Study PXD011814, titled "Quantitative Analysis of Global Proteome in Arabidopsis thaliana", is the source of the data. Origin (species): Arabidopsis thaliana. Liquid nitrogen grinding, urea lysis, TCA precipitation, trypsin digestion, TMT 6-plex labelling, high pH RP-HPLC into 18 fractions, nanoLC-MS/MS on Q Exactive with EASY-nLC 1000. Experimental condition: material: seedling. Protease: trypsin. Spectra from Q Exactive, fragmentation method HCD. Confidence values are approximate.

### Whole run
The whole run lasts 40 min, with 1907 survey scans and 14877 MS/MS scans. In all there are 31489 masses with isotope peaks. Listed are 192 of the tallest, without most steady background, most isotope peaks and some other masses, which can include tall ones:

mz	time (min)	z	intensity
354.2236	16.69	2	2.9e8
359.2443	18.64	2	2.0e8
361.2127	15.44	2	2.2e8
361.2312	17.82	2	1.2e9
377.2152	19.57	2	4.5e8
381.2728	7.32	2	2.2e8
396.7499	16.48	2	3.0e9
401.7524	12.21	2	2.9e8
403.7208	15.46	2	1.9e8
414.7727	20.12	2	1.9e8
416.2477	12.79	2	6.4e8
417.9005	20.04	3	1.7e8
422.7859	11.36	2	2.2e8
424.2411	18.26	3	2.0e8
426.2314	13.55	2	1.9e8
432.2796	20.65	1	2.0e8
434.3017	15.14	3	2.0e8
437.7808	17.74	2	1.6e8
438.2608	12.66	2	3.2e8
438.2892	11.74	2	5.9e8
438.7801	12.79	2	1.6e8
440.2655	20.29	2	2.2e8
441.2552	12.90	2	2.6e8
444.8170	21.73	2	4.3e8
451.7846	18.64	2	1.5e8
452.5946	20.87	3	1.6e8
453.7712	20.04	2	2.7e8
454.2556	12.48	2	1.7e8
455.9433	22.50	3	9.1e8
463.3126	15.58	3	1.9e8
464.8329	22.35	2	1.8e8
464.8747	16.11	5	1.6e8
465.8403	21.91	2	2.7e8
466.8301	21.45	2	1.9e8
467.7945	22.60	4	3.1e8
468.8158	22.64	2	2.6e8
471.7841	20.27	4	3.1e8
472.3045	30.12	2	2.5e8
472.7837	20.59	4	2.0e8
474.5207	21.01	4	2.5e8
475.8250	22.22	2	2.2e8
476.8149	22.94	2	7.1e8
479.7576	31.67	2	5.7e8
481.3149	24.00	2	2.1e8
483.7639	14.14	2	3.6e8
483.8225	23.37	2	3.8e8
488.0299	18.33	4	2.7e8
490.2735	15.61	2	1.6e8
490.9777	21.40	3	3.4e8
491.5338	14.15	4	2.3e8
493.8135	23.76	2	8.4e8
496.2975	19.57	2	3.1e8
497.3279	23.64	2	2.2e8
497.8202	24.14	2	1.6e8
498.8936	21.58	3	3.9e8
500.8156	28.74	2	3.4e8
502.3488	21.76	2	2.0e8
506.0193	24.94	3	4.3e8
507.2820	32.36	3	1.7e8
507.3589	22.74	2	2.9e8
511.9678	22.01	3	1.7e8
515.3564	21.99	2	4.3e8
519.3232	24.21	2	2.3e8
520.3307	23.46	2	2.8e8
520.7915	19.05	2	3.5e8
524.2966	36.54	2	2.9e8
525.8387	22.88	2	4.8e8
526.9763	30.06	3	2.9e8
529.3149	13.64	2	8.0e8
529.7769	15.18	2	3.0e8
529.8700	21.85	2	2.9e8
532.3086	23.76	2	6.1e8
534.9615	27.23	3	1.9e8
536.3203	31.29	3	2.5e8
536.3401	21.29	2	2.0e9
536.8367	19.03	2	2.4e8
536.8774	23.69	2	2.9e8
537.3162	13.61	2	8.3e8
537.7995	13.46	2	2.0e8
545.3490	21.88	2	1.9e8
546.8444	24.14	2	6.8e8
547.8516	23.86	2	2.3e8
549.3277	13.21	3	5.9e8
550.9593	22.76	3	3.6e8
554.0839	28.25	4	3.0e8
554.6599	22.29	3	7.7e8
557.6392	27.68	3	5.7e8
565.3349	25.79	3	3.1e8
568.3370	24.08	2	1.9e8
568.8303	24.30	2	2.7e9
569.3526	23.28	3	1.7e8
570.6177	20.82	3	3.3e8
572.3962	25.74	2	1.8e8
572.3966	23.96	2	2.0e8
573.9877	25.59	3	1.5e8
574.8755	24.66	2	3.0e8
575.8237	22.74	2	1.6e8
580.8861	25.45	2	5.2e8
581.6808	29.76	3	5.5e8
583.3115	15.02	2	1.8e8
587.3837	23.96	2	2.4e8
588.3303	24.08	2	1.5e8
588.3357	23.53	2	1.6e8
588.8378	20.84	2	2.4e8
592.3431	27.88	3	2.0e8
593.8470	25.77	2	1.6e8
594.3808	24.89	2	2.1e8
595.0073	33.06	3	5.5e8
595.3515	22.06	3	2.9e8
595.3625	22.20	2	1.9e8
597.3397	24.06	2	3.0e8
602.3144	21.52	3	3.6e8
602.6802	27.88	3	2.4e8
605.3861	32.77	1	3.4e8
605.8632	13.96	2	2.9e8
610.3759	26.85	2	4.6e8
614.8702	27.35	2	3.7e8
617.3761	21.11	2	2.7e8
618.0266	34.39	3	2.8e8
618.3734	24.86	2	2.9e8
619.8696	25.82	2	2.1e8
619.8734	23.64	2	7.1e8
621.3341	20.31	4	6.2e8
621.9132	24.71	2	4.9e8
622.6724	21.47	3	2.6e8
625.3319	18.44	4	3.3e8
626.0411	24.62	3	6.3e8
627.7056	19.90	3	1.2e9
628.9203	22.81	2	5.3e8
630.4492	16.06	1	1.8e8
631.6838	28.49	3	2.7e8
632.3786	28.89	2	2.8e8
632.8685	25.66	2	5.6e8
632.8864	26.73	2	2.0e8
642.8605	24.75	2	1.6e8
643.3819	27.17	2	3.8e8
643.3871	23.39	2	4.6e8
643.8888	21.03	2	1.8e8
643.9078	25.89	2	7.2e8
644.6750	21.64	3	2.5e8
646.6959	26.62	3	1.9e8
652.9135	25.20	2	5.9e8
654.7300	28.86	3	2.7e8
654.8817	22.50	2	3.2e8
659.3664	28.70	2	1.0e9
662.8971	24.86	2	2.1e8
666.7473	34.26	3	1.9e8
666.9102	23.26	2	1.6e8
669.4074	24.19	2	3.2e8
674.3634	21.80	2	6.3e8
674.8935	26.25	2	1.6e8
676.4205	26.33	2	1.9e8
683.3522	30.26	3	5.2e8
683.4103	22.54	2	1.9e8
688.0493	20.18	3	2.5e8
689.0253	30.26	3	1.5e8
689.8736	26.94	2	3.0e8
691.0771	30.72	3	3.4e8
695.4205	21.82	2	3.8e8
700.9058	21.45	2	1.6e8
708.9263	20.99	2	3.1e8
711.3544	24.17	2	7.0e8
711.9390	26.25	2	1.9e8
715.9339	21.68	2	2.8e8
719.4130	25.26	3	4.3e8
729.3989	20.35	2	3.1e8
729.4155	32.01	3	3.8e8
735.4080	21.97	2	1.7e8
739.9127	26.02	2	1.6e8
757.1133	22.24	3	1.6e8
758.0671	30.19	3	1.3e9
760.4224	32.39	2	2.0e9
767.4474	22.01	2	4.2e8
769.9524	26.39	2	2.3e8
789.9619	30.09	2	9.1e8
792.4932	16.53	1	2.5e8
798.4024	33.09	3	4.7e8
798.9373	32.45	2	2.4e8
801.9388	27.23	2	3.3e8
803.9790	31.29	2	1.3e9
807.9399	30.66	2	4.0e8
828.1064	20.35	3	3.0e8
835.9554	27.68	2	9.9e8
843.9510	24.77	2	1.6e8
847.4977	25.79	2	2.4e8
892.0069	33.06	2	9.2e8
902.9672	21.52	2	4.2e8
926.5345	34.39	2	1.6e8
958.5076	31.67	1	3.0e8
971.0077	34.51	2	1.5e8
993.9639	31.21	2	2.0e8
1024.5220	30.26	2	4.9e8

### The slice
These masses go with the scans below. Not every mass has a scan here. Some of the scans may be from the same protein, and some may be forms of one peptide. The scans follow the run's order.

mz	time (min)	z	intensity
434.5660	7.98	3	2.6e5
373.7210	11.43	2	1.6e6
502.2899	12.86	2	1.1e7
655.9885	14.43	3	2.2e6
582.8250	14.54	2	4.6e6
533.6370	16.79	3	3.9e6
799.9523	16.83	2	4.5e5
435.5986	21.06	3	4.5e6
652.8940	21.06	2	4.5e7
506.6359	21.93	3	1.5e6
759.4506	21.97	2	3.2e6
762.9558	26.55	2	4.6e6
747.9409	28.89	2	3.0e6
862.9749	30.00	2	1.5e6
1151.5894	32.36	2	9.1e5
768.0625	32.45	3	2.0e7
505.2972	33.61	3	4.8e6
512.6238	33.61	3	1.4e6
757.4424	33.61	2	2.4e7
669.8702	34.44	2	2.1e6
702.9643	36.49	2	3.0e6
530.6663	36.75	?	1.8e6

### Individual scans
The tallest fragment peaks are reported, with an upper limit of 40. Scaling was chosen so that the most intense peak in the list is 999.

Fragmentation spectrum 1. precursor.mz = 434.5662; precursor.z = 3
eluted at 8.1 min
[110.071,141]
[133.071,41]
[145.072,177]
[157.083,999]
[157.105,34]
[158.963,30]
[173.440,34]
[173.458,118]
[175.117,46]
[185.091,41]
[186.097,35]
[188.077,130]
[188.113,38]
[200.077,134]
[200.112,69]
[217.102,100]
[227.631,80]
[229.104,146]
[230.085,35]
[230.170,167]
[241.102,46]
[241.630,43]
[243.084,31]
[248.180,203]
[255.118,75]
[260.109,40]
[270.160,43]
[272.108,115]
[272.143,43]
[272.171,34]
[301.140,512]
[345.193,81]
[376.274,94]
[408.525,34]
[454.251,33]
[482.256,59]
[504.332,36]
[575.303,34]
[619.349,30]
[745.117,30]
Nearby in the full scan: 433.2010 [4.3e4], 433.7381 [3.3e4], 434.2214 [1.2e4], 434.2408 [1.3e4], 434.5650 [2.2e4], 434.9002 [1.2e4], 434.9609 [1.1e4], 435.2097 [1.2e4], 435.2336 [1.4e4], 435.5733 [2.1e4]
Peak labels:
| m/z | ion |
|---|---|
| 376.27 | y1 +K[TMT6plex] |
| 504.33 | y2 +Q |
| 619.35 | y3 +D |
| 345.19 | b1 +[TMT6plex]-D |
| 482.26 | b2 +H |
| 241.63 | b2²⁺ |
| 454.25 | a2 |
| 110.07 | H immonium |
| 230.17 | whole tag |
Candidate peptides:
  [TMT6plex]-DHNSDQK[TMT6plex], 45%
Protein: Mitochondrial outer membrane protein porin 1 (VDAC1, Q9SRH5), if the peptide is right

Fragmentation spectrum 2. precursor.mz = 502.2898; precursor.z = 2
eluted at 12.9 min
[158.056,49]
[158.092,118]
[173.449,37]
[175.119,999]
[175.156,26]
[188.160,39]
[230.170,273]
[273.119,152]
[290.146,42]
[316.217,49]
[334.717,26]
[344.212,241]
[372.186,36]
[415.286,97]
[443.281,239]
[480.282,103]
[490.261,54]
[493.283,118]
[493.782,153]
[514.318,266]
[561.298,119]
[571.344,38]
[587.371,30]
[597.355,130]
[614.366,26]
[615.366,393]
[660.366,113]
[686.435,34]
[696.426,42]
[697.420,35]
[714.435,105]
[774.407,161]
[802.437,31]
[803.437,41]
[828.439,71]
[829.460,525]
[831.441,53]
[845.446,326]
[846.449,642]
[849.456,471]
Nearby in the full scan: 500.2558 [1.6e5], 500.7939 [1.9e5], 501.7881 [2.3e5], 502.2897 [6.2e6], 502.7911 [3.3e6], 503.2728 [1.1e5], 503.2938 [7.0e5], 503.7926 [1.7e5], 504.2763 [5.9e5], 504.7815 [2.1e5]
Peak labels:
| m/z | ion |
|---|---|
| 175.12 | y1 +R |
| 290.15 | y2 +D |
| 490.26 | y4 +TV |
| 561.30 | y5 +A |
| 660.37 | y6 +V |
| 344.21 | b1 +[TMT6plex]-N |
| 443.28 | b2 +V |
| 514.32 | b3 +A |
| 615.37 | b4 +T |
| 714.44 | b5 +V |
| 829.46 | b6 +D |
| 158.09 | y1-NH3 |
| 273.12 | y2-NH3 |
| 372.19 | y3-NH3 |
| 597.36 | b4-H2O |
| 696.43 | b5-H2O |
| 316.22 | a1 |
| 415.29 | a2 |
| 587.37 | a4 |
| 686.44 | a5 |
| 493.28 | prec-H2O²⁺ |
| 230.17 | whole tag |
Candidate peptides:
  [TMT6plex]-NVATVDR, 99%
Protein: Electron transfer flavoprotein subunit beta, mitochondrial (ETFB, Q9LSW8)

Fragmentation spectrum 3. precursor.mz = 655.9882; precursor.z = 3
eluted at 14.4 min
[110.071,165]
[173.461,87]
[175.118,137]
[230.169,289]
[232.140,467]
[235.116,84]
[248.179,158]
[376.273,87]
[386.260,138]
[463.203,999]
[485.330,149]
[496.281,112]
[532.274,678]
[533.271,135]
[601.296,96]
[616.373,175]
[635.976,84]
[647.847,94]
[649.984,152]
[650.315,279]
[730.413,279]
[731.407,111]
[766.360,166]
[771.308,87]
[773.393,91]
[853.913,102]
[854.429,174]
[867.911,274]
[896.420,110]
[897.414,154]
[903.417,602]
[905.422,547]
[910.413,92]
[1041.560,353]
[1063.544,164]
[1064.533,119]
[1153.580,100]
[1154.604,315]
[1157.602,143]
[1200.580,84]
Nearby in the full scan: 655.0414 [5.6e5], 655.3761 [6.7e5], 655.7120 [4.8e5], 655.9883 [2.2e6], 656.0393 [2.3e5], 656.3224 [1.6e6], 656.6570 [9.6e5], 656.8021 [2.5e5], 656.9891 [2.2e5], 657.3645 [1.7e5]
Peak labels:
| m/z | ion |
|---|---|
| 175.12 | y1 +R |
| 232.14 | y2 +G |
| 766.36 | y8 |
| 903.42 | y9 +H |
| 386.26 | b2 +[TMT6plex]-GV |
| 485.33 | b3 +V |
| 616.37 | b4 +M |
| 730.41 | b5 +N |
| 1063.54 | b8 +PVD[Cation:Na] |
| 867.91 | b15²⁺ |
| 896.42 | b16²⁺ +G |
| 649.98 | prec-H2O³⁺ |
| 650.32 | prec-NH3³⁺ |
| 110.07 | H immonium |
| 230.17 | whole tag |
Candidate peptides:
  [TMT6plex]-GVVMNPVDHPHGGGEGR plus a sodium ion in place of a proton (+21.982 Da), site not determined, 90%
Protein: Large ribosomal subunit protein uL2cz/uL2cy (rpl2-A, P56791)

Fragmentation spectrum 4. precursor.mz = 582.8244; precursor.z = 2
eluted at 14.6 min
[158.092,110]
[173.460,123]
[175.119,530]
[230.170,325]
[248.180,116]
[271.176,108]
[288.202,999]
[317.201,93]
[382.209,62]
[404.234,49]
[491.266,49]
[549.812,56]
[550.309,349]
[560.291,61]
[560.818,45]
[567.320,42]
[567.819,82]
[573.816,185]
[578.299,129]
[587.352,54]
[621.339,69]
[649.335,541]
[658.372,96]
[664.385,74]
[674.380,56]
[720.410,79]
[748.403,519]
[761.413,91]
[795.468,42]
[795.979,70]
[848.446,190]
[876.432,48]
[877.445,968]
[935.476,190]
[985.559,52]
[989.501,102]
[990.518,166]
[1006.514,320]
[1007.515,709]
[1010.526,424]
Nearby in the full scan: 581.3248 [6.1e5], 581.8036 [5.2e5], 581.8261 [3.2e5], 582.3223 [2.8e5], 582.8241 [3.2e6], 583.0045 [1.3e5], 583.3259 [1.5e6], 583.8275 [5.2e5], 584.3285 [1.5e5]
Peak labels:
| m/z | ion |
|---|---|
| 175.12 | y1 +R |
| 288.20 | y2 +I |
| 587.35 | y5 +AVE |
| 674.38 | y6 +S |
| 761.41 | y7 +S |
| 848.45 | y8 +S |
| 317.20 | b1 +[TMT6plex]-S |
| 404.23 | b2 +S |
| 491.27 | b3 +S |
| 578.30 | b4 +S |
| 649.34 | b5 +A |
| 748.40 | b6 +V |
| 877.45 | b7 +E |
| 158.09 | y1-NH3 |
| 271.18 | y2-NH3 |
| 560.29 | b4-H2O |
| 621.34 | a5 |
| 720.41 | a6 |
| 573.82 | prec-H2O²⁺ |
| 230.17 | whole tag |
Candidate peptides:
  [TMT6plex]-SSSSAVEIR, 99%
Protein: Probable calcium-binding protein CML26 (CML26, Q9C9U8)

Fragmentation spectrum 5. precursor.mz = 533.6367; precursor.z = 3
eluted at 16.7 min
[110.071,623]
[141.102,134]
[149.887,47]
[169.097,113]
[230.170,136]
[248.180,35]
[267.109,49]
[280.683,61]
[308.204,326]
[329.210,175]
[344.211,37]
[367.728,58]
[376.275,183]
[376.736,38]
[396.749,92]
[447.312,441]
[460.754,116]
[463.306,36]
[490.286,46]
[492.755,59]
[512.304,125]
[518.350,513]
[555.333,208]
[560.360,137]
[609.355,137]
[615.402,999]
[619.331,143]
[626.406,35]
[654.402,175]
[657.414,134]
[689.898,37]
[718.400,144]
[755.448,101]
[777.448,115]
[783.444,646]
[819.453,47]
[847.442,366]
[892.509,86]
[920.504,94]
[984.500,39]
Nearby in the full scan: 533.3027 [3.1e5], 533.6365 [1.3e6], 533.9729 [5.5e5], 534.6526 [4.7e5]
Peak labels:
| m/z | ion |
|---|---|
| 376.28 | y1 +K[TMT6plex] |
| 447.31 | y2 +A |
| 518.35 | y3 +A |
| 615.40 | y4 +P |
| 308.20 | y4²⁺ |
| 376.74 | y5²⁺ +H |
| 490.29 | b2 +[TMT6plex]-M[Oxidation]L |
| 619.33 | b3 +E |
| 718.40 | b4 +V |
| 847.44 | b5 +E |
| 984.50 | b6 +H |
| 492.76 | b6²⁺ |
| 555.33 | b3-CH4SO |
| 654.40 | b4-CH4SO |
| 783.44 | b5-CH4SO |
| 920.50 | b6-CH4SO |
| 819.45 | a5 |
| 512.30 | prec-CH4SO³⁺ |
| 141.10 | internal PA-CO |
| 169.10 | internal PA |
| 267.11 | internal EH |
| 110.07 | H immonium |
| 230.17 | whole tag |
Candidate peptides:
  [TMT6plex]-M[Oxidation]LEVEHPAAK[TMT6plex], 99%
Protein: T-complex protein 1 subunit alpha (CCT1, P28769)

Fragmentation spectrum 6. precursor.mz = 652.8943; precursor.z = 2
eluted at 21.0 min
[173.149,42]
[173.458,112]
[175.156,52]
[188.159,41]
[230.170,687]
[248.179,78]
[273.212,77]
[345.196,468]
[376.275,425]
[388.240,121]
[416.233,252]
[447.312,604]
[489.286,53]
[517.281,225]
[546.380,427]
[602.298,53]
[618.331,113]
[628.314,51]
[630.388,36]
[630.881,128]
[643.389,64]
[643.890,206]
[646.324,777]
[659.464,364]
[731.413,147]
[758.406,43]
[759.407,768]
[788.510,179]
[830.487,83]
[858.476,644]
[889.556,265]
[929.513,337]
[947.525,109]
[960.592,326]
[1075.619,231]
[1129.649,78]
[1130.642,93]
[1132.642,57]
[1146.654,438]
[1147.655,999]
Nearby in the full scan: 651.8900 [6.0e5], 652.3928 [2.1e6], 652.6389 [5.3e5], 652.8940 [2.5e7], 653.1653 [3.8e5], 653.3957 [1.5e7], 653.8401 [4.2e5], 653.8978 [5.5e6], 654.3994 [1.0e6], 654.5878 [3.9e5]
Peak labels:
| m/z | ion |
|---|---|
| 376.28 | y1 +K[TMT6plex] |
| 447.31 | y2 +A |
| 546.38 | y3 +V |
| 659.46 | y4 +L |
| 788.51 | y5 +E |
| 889.56 | y6 +T |
| 960.59 | y7 +A |
| 345.20 | b1 +[TMT6plex]-D |
| 416.23 | b2 +A |
| 517.28 | b3 +T |
| 646.32 | b4 +E |
| 759.41 | b5 +L |
| 858.48 | b6 +V |
| 929.51 | b7 +A |
| 628.31 | b4-H2O |
| 388.24 | a2 |
| 489.29 | a3 |
| 618.33 | a4 |
| 731.41 | a5 |
| 643.89 | prec-H2O²⁺ |
| 230.17 | whole tag |
Candidate peptides:
  [TMT6plex]-DATELVAK[TMT6plex], 99%
Protein: T-complex protein 1 subunit alpha (CCT1, P28769)

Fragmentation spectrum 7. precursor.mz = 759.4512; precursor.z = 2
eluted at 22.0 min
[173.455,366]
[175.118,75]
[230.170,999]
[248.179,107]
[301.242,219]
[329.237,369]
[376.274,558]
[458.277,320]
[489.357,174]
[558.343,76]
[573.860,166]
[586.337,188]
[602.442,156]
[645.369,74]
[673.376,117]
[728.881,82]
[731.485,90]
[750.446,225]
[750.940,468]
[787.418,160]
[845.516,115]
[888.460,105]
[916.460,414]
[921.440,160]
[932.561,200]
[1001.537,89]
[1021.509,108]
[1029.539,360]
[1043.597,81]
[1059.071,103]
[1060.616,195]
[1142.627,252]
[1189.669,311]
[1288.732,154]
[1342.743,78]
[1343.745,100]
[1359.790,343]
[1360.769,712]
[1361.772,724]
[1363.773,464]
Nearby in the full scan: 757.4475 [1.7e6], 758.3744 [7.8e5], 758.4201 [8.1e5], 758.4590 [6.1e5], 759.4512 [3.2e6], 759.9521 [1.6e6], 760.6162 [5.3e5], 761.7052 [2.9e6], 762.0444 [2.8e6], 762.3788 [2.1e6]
Peak labels:
| m/z | ion |
|---|---|
| 376.27 | y1 +K[TMT6plex] |
| 489.36 | y2 +L |
| 602.44 | y3 +L |
| 731.49 | y4 +E |
| 845.52 | y5 +N |
| 932.56 | y6 +S |
| 1060.62 | y7 +Q |
| 1189.67 | y8 +E |
| 329.24 | b1 +[TMT6plex]-V |
| 458.28 | b2 +E |
| 586.34 | b3 +Q |
| 673.38 | b4 +S |
| 787.42 | b5 +N |
| 916.46 | b6 +E |
| 1029.54 | b7 +L |
| 1142.63 | b8 +L |
| 1043.60 | y7-NH3 |
| 301.24 | a1 |
| 558.34 | a3 |
| 888.46 | a6 |
| 1001.54 | a7 |
| 750.45 | prec-H2O²⁺ |
| 750.94 | prec-NH3²⁺ |
| 230.17 | whole tag |
Candidate peptides:
  [TMT6plex]-VEQSNELLK[TMT6plex], 99%
Protein: Small ribosomal subunit protein mS81 (rPPR8) (At5g15980, Q8LPF1)

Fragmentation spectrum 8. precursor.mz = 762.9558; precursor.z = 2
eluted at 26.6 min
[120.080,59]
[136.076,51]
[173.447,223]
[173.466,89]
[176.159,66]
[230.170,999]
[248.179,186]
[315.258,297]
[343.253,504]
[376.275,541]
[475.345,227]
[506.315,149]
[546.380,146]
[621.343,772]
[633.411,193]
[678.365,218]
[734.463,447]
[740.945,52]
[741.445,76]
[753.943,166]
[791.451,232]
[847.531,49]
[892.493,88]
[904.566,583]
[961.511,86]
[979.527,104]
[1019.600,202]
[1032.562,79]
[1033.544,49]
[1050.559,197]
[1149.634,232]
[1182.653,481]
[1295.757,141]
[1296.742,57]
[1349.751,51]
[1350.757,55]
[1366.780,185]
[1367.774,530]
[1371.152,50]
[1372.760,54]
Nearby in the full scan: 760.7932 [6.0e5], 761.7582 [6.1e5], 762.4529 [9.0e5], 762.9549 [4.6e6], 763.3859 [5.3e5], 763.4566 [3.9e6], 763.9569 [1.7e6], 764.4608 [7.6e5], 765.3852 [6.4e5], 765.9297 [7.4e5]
Peak labels:
| m/z | ion |
|---|---|
| 376.28 | y1 +K[TMT6plex] |
| 475.35 | y2 +V |
| 546.38 | y3 +A |
| 633.41 | y4 +S |
| 734.46 | y5 +T |
| 904.57 | y7 +GI |
| 1019.60 | y8 +D |
| 1182.65 | y9 +Y |
| 343.25 | b1 +[TMT6plex]-I |
| 506.32 | b2 +Y |
| 621.34 | b3 +D |
| 678.37 | b4 +G |
| 791.45 | b5 +I |
| 892.49 | b6 +T |
| 979.53 | b7 +S |
| 1050.56 | b8 +A |
| 1149.63 | b9 +V |
| 961.51 | b7-H2O |
| 1032.56 | b8-H2O |
| 315.26 | a1 |
| 753.94 | prec-H2O²⁺ |
| 136.08 | Y immonium |
| 230.17 | whole tag |
Candidate peptides:
  [TMT6plex]-IYDGITSAVK[TMT6plex], 99%
Protein: Long chain acyl-CoA synthetase 7, peroxisomal (LACS7, Q8LKS5)

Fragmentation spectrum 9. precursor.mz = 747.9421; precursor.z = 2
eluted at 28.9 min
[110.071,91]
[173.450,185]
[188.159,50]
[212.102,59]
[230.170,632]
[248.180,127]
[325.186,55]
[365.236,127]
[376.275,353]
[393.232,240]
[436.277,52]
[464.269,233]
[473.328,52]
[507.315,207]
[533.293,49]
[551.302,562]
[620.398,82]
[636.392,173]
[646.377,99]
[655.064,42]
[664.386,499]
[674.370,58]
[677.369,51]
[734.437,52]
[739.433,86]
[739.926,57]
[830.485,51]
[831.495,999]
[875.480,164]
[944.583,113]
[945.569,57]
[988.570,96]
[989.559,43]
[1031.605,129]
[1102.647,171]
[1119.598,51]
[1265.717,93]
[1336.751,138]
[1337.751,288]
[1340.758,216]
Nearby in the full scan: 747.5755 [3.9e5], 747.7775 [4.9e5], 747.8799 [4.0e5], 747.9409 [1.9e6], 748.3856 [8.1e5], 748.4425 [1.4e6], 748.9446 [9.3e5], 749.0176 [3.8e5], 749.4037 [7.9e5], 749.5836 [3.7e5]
Peak labels:
| m/z | ion |
|---|---|
| 376.28 | y1 +K[TMT6plex] |
| 507.32 | y2 +M |
| 620.40 | y3 +I |
| 734.44 | y4 +N |
| 831.50 | y5 +P |
| 944.58 | y6 +L |
| 1031.61 | y7 +S |
| 1102.65 | y8 +A |
| 393.23 | b1 +[TMT6plex]-Y |
| 464.27 | b2 +A |
| 551.30 | b3 +S |
| 664.39 | b4 +L |
| 875.48 | b6 +PN |
| 988.57 | b7 +I |
| 1119.60 | b8 +M |
| 533.29 | b3-H2O |
| 646.38 | b4-H2O |
| 365.24 | a1 |
| 436.28 | a2 |
| 636.39 | a4 |
| 739.43 | prec-NH3²⁺ |
| 212.10 | internal PN |
| 325.19 | internal LPN |
| 230.17 | whole tag |
Candidate peptides:
  [TMT6plex]-YASLPNIMK[TMT6plex], 99%
Protein: Electron transfer flavoprotein subunit beta, mitochondrial (ETFB, Q9LSW8)

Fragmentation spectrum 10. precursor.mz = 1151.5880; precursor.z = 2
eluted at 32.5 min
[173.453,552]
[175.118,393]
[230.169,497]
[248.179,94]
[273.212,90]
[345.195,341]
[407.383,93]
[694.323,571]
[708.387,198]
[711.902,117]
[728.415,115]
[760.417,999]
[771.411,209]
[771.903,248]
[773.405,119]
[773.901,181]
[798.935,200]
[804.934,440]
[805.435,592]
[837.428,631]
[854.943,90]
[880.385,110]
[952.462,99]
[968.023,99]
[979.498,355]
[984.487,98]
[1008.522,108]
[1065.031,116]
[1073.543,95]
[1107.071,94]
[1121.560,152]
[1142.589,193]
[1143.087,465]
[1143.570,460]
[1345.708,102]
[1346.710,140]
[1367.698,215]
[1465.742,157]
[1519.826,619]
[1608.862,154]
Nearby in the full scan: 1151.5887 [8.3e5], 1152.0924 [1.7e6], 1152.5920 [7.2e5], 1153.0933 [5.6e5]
Peak labels:
| m/z | ion |
|---|---|
| 175.12 | y1 +R |
| 708.39 | y5 |
| 837.43 | y6 +E |
| 952.46 | y7 +D |
| 711.90 | y9²⁺ +LK[TMT6plex] |
| 1608.86 | y11 +GE |
| 804.93 | y11²⁺ |
| 979.50 | y14²⁺ +FSD |
| 345.20 | b1 +[TMT6plex]-D |
| 694.32 | b4 +FSD |
| 880.39 | b6 +GE |
| 1465.74 | b9 +LK[TMT6plex]D |
| 1142.59 | prec-H2O²⁺ |
| 1143.09 | prec-NH3²⁺ |
| 230.17 | whole tag |
| 805.44 | y11²⁺ M+1 |
Candidate peptides:
  [TMT6plex]-DFSDGELK[TMT6plex]DELFC[Carbamidomethyl]IR, 99%
Protein: Ran-binding protein 1 homolog b (RANBP1B, Q8RWG8) (or a close relative)

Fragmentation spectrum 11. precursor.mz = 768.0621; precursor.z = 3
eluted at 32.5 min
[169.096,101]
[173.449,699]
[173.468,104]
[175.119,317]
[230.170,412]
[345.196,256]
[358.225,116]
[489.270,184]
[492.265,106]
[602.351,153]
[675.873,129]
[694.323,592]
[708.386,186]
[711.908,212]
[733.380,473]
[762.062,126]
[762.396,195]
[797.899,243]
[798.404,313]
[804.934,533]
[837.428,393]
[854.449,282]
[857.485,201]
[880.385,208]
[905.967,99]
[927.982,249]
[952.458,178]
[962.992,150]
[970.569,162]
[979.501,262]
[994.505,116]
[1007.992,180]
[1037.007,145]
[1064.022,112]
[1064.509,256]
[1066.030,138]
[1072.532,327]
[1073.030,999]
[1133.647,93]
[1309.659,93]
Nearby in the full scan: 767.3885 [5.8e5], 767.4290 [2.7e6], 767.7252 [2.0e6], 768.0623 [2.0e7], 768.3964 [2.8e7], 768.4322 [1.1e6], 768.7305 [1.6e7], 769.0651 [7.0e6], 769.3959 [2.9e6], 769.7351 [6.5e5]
The same neutral mass as scan 10, at another charge and at about the same time. The peaks in common include that scan's b6, y1, y5, y6, y7, y9²⁺, y11²⁺ and y14²⁺.
Peak labels:
| m/z | ion |
|---|---|
| 175.12 | y1 +R |
| 708.39 | y5 |
| 837.43 | y6 +E |
| 952.46 | y7 +D |
| 711.91 | y9²⁺ +LK[TMT6plex] |
| 804.93 | y11²⁺ +GE |
| 905.97 | y13²⁺ +SD |
| 979.50 | y14²⁺ +F |
| 345.20 | b1 +[TMT6plex]-D |
| 492.27 | b2 +F |
| 694.32 | b4 +SD |
| 880.39 | b6 +GE |
| 675.87 | b8²⁺ +LK[TMT6plex] |
| 733.38 | b9²⁺ +D |
| 797.90 | b10²⁺ +E |
| 854.45 | b11²⁺ +L |
| 927.98 | b12²⁺ +F |
| 1007.99 | b13²⁺ +C[Carbamidomethyl] |
| 762.06 | prec-H2O³⁺ |
| 762.40 | prec-NH3³⁺ |
| 230.17 | whole tag |
| 798.40 | b10²⁺ M+1 |
Candidate peptides:
  [TMT6plex]-DFSDGELK[TMT6plex]DELFC[Carbamidomethyl]IR, 99%
Protein: Ran-binding protein 1 homolog b (RANBP1B, Q8RWG8) (or a close relative)

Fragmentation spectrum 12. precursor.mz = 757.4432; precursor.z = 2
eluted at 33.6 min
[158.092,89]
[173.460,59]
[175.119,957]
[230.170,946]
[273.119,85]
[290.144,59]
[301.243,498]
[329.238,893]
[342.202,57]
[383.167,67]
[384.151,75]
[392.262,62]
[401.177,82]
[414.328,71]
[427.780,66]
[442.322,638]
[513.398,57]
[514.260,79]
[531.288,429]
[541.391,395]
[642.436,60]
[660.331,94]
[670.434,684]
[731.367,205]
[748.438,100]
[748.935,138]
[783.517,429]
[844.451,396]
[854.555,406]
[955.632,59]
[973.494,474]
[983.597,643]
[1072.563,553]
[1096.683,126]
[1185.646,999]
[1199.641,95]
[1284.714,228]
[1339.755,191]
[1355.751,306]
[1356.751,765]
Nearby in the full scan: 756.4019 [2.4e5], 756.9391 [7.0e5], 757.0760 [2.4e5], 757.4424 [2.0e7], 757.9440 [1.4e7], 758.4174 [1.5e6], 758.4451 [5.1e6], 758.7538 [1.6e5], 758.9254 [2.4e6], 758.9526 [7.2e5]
Peak labels:
| m/z | ion |
|---|---|
| 175.12 | y1 +R |
| 290.14 | y2 +D |
| 531.29 | y4 +LQ |
| 660.33 | y5 +E |
| 731.37 | y6 +A |
| 844.45 | y7 +L |
| 973.49 | y8 +E |
| 1072.56 | y9 +V |
| 1185.65 | y10 +L |
| 329.24 | b1 +[TMT6plex]-V |
| 442.32 | b2 +L |
| 541.39 | b3 +V |
| 670.43 | b4 +E |
| 783.52 | b5 +L |
| 854.56 | b6 +A |
| 983.60 | b7 +E |
| 1096.68 | b8 +L |
| 1339.76 | b10 +QD |
| 158.09 | y1-NH3 |
| 273.12 | y2-NH3 |
| 401.18 | y3-NH3 |
| 514.26 | y4-NH3 |
| 301.24 | a1 |
| 414.33 | a2 |
| 513.40 | a3 |
| 642.44 | a4 |
| 748.44 | prec-H2O²⁺ |
| 748.94 | prec-NH3²⁺ |
| 342.20 | internal LVE |
| 230.17 | whole tag |
Candidate peptides:
  [TMT6plex]-VLVELAELQDR, 99%
Protein: T-complex protein 1 subunit alpha (CCT1, P28769)

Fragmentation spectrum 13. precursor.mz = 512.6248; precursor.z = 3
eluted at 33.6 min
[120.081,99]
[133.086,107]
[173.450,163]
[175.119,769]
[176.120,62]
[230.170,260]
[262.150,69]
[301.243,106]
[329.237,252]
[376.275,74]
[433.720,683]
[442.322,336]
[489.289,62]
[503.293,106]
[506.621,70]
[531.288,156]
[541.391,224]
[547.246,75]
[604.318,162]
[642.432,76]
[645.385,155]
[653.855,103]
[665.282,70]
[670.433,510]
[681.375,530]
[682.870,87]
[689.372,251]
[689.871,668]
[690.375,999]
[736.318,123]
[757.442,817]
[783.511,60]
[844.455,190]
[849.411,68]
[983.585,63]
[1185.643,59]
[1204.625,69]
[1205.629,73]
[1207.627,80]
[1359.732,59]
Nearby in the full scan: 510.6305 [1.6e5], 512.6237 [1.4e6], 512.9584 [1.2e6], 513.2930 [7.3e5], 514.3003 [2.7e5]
Relative to scan 12, the neutral mass is about 21.98 Da heavier. The peaks in common include that scan's b1, b2, b3, b4, b5, y1 and y4. Shifted by that mass: scan 12's y10 to 1207.63.
Peak labels:
| m/z | ion |
|---|---|
| 175.12 | y1 +R |
| 531.29 | y4 +LQD |
| 433.72 | y7²⁺ +LAE[Cation:Na] |
| 1207.63 | y10 +LVE |
| 604.32 | y10²⁺ |
| 329.24 | b1 +[TMT6plex]-V |
| 442.32 | b2 +L |
| 541.39 | b3 +V |
| 670.43 | b4 +E |
| 783.51 | b5 +L |
| 665.28 | y5-NH3 |
| 736.32 | y6-NH3 |
| 849.41 | y7-NH3 |
| 301.24 | a1 |
| 506.62 | prec-H2O³⁺ |
| 230.17 | whole tag |
| 176.12 | y1 M+1 |
Candidate peptides:
  [TMT6plex]-VLVELAELQDR with a sodium ion in place of a proton (+21.982 Da) (unlocalised), 90%
Protein: T-complex protein 1 subunit alpha (CCT1, P28769)

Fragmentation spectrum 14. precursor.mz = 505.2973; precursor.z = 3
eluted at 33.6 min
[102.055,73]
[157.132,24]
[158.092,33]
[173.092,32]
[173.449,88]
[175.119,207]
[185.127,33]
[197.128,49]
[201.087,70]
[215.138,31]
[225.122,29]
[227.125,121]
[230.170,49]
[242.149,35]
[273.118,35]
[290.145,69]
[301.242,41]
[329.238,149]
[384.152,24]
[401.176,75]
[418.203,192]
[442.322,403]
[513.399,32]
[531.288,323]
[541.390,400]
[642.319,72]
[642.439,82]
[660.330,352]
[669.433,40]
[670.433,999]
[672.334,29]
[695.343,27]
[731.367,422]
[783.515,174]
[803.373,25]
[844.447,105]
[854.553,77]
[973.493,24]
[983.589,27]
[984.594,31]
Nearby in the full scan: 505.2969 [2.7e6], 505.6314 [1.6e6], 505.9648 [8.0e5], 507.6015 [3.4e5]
Same neutral mass as scan 12, at another charge and at about the same time. Shared peaks include that scan's b7, y1, y2, y4, y5, y6, y7 and y8.
Peak labels:
| m/z | ion |
|---|---|
| 175.12 | y1 +R |
| 290.15 | y2 +D |
| 418.20 | y3 +Q |
| 531.29 | y4 +L |
| 660.33 | y5 +E |
| 731.37 | y6 +A |
| 844.45 | y7 +L |
| 973.49 | y8 +E |
| 329.24 | b1 +[TMT6plex]-V |
| 442.32 | b2 +L |
| 541.39 | b3 +V |
| 670.43 | b4 +E |
| 783.52 | b5 +L |
| 854.55 | b6 +A |
| 983.59 | b7 +E |
| 158.09 | y1-NH3 |
| 273.12 | y2-NH3 |
| 401.18 | y3-NH3 |
| 642.32 | y5-H2O |
| 301.24 | a1 |
| 513.40 | a3 |
| 642.44 | a4 |
| 157.13 | internal LA-CO |
| 173.09 | internal AE-CO |
| 185.13 | internal LA |
| 201.09 | internal AE |
| 242.15 | internal LQ |
| 102.06 | E immonium |
| 230.17 | whole tag |
| 984.59 | b7 M+1 |
Candidate peptides:
  [TMT6plex]-VLVELAELQDR, 99%
Protein: T-complex protein 1 subunit alpha (CCT1, P28769)

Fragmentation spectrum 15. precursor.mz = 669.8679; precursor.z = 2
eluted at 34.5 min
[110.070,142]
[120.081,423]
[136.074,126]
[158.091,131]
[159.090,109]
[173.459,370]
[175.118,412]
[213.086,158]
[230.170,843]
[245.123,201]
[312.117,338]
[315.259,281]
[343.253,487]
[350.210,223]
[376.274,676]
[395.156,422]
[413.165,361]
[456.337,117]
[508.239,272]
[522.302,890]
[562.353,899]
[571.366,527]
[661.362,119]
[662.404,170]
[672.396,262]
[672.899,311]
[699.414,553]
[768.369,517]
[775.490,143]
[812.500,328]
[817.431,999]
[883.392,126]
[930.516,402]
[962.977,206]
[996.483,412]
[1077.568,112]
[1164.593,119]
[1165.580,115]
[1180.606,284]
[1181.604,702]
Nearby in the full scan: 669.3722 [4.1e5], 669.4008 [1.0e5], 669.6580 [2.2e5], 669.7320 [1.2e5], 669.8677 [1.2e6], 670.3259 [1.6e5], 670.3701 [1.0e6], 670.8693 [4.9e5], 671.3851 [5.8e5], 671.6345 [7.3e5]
Peak labels:
| m/z | ion |
|---|---|
| 175.12 | y1 +R |
| 522.30 | y4 +LFS |
| 768.37 | y6 +MD |
| 883.39 | y7 +D |
| 996.48 | y8 +L |
| 343.25 | b1 +[TMT6plex]-I |
| 456.34 | b2 +L |
| 571.37 | b3 +D |
| 817.43 | b5 +MD |
| 930.52 | b6 +L |
| 1077.57 | b7 +F |
| 158.09 | y1-NH3 |
| 245.12 | y2-NH3 |
| 315.26 | a1 |
| 120.08 | F immonium |
| 230.17 | whole tag |
Candidate peptides:
  [TMT6plex]-ILDMDLFSR, 99%
Protein: Small ribosomal subunit protein mS81 (rPPR8) (At5g15980, Q8LPF1)

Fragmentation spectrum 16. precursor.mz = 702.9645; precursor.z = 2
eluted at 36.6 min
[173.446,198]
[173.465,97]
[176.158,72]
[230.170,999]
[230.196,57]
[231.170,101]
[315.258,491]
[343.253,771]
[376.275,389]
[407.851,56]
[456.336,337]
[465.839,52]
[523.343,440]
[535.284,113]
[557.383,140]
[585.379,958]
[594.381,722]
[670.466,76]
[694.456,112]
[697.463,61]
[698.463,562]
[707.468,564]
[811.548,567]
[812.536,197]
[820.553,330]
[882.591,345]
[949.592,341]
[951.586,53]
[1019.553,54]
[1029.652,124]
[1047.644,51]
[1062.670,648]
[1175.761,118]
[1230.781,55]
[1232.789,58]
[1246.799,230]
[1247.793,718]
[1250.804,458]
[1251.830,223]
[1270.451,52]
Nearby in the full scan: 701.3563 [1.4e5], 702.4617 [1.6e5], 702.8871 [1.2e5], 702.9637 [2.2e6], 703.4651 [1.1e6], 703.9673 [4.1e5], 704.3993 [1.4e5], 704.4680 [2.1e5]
Peak labels:
| m/z | ion |
|---|---|
| 376.28 | y1 +K[TMT6plex] |
| 523.34 | y2 +F |
| 594.38 | y3 +A |
| 707.47 | y4 +L |
| 820.55 | y5 +I |
| 949.59 | y6 +E |
| 1062.67 | y7 +L |
| 343.25 | b1 +[TMT6plex]-I |
| 456.34 | b2 +L |
| 585.38 | b3 +E |
| 698.46 | b4 +I |
| 811.55 | b5 +L |
| 882.59 | b6 +A |
| 1029.65 | b7 +F |
| 315.26 | a1 |
| 557.38 | a3 |
| 670.47 | a4 |
| 694.46 | prec-NH3²⁺ |
| 230.17 | whole tag |
Candidate peptides:
  [TMT6plex]-ILEILAFK[TMT6plex], 99%
Protein: U1 small nuclear ribonucleoprotein A (U1A, Q39244)

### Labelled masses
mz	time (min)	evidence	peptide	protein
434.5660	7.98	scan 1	[TMT6plex]-DHNSDQK[TMT6plex] (only a guess)	VDAC1, if the peptide is right
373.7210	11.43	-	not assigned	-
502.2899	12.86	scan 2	[TMT6plex]-NVATVDR	ETFB
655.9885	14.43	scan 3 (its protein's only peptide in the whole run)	[TMT6plex]-GVVMNPVDHPHGGGEGR plus a sodium ion in place of a proton (+21.982 Da), site not determined	rpl2-A (rests on one peptide)
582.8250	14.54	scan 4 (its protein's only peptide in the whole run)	[TMT6plex]-SSSSAVEIR	CML26 (rests on one peptide)
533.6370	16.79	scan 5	[TMT6plex]-M[Oxidation]LEVEHPAAK[TMT6plex]	CCT1
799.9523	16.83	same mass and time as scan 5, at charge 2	[TMT6plex]-M[Oxidation]LEVEHPAAK[TMT6plex]	CCT1
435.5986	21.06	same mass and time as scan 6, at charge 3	[TMT6plex]-DATELVAK[TMT6plex]	CCT1
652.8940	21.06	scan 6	[TMT6plex]-DATELVAK[TMT6plex]	CCT1
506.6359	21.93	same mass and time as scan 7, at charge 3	[TMT6plex]-VEQSNELLK[TMT6plex]	At5g15980
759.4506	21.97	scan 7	[TMT6plex]-VEQSNELLK[TMT6plex]	At5g15980
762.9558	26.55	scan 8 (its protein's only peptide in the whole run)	[TMT6plex]-IYDGITSAVK[TMT6plex]	LACS7 (rests on one peptide)
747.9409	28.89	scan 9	[TMT6plex]-YASLPNIMK[TMT6plex]	ETFB
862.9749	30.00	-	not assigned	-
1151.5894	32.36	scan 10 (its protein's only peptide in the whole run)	[TMT6plex]-DFSDGELK[TMT6plex]DELFC[Carbamidomethyl]IR	RANBP1B (or a close relative) (rests on one peptide)
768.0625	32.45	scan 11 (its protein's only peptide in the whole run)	[TMT6plex]-DFSDGELK[TMT6plex]DELFC[Carbamidomethyl]IR	RANBP1B (or a close relative) (rests on one peptide)
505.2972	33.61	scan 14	[TMT6plex]-VLVELAELQDR	CCT1
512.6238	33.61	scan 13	[TMT6plex]-VLVELAELQDR with a sodium ion in place of a proton (+21.982 Da) (unlocalised)	CCT1
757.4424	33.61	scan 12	[TMT6plex]-VLVELAELQDR	CCT1
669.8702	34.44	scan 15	[TMT6plex]-ILDMDLFSR	At5g15980
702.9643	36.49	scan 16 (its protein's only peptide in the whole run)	[TMT6plex]-ILEILAFK[TMT6plex]	U1A (rests on one peptide)
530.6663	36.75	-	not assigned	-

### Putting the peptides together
- Scans 2 and 9: 2 peptides of Electron transfer flavoprotein subunit beta, mitochondrial (ETFB, Q9LSW8). These scans cover residues 153-159 and 187-195 of its 251 residues.
- Scans 5, 6, 12, 13 and 14: 3 peptides of T-complex protein 1 subunit alpha (CCT1, P28769). These scans cover residues 67-87 and 462-469 of its 545 residues.
- Scans 7 and 15: 2 peptides of Small ribosomal subunit protein mS81 (rPPR8) (At5g15980, Q8LPF1). These scans cover residues 375-383 and 413-421 of its 668 residues.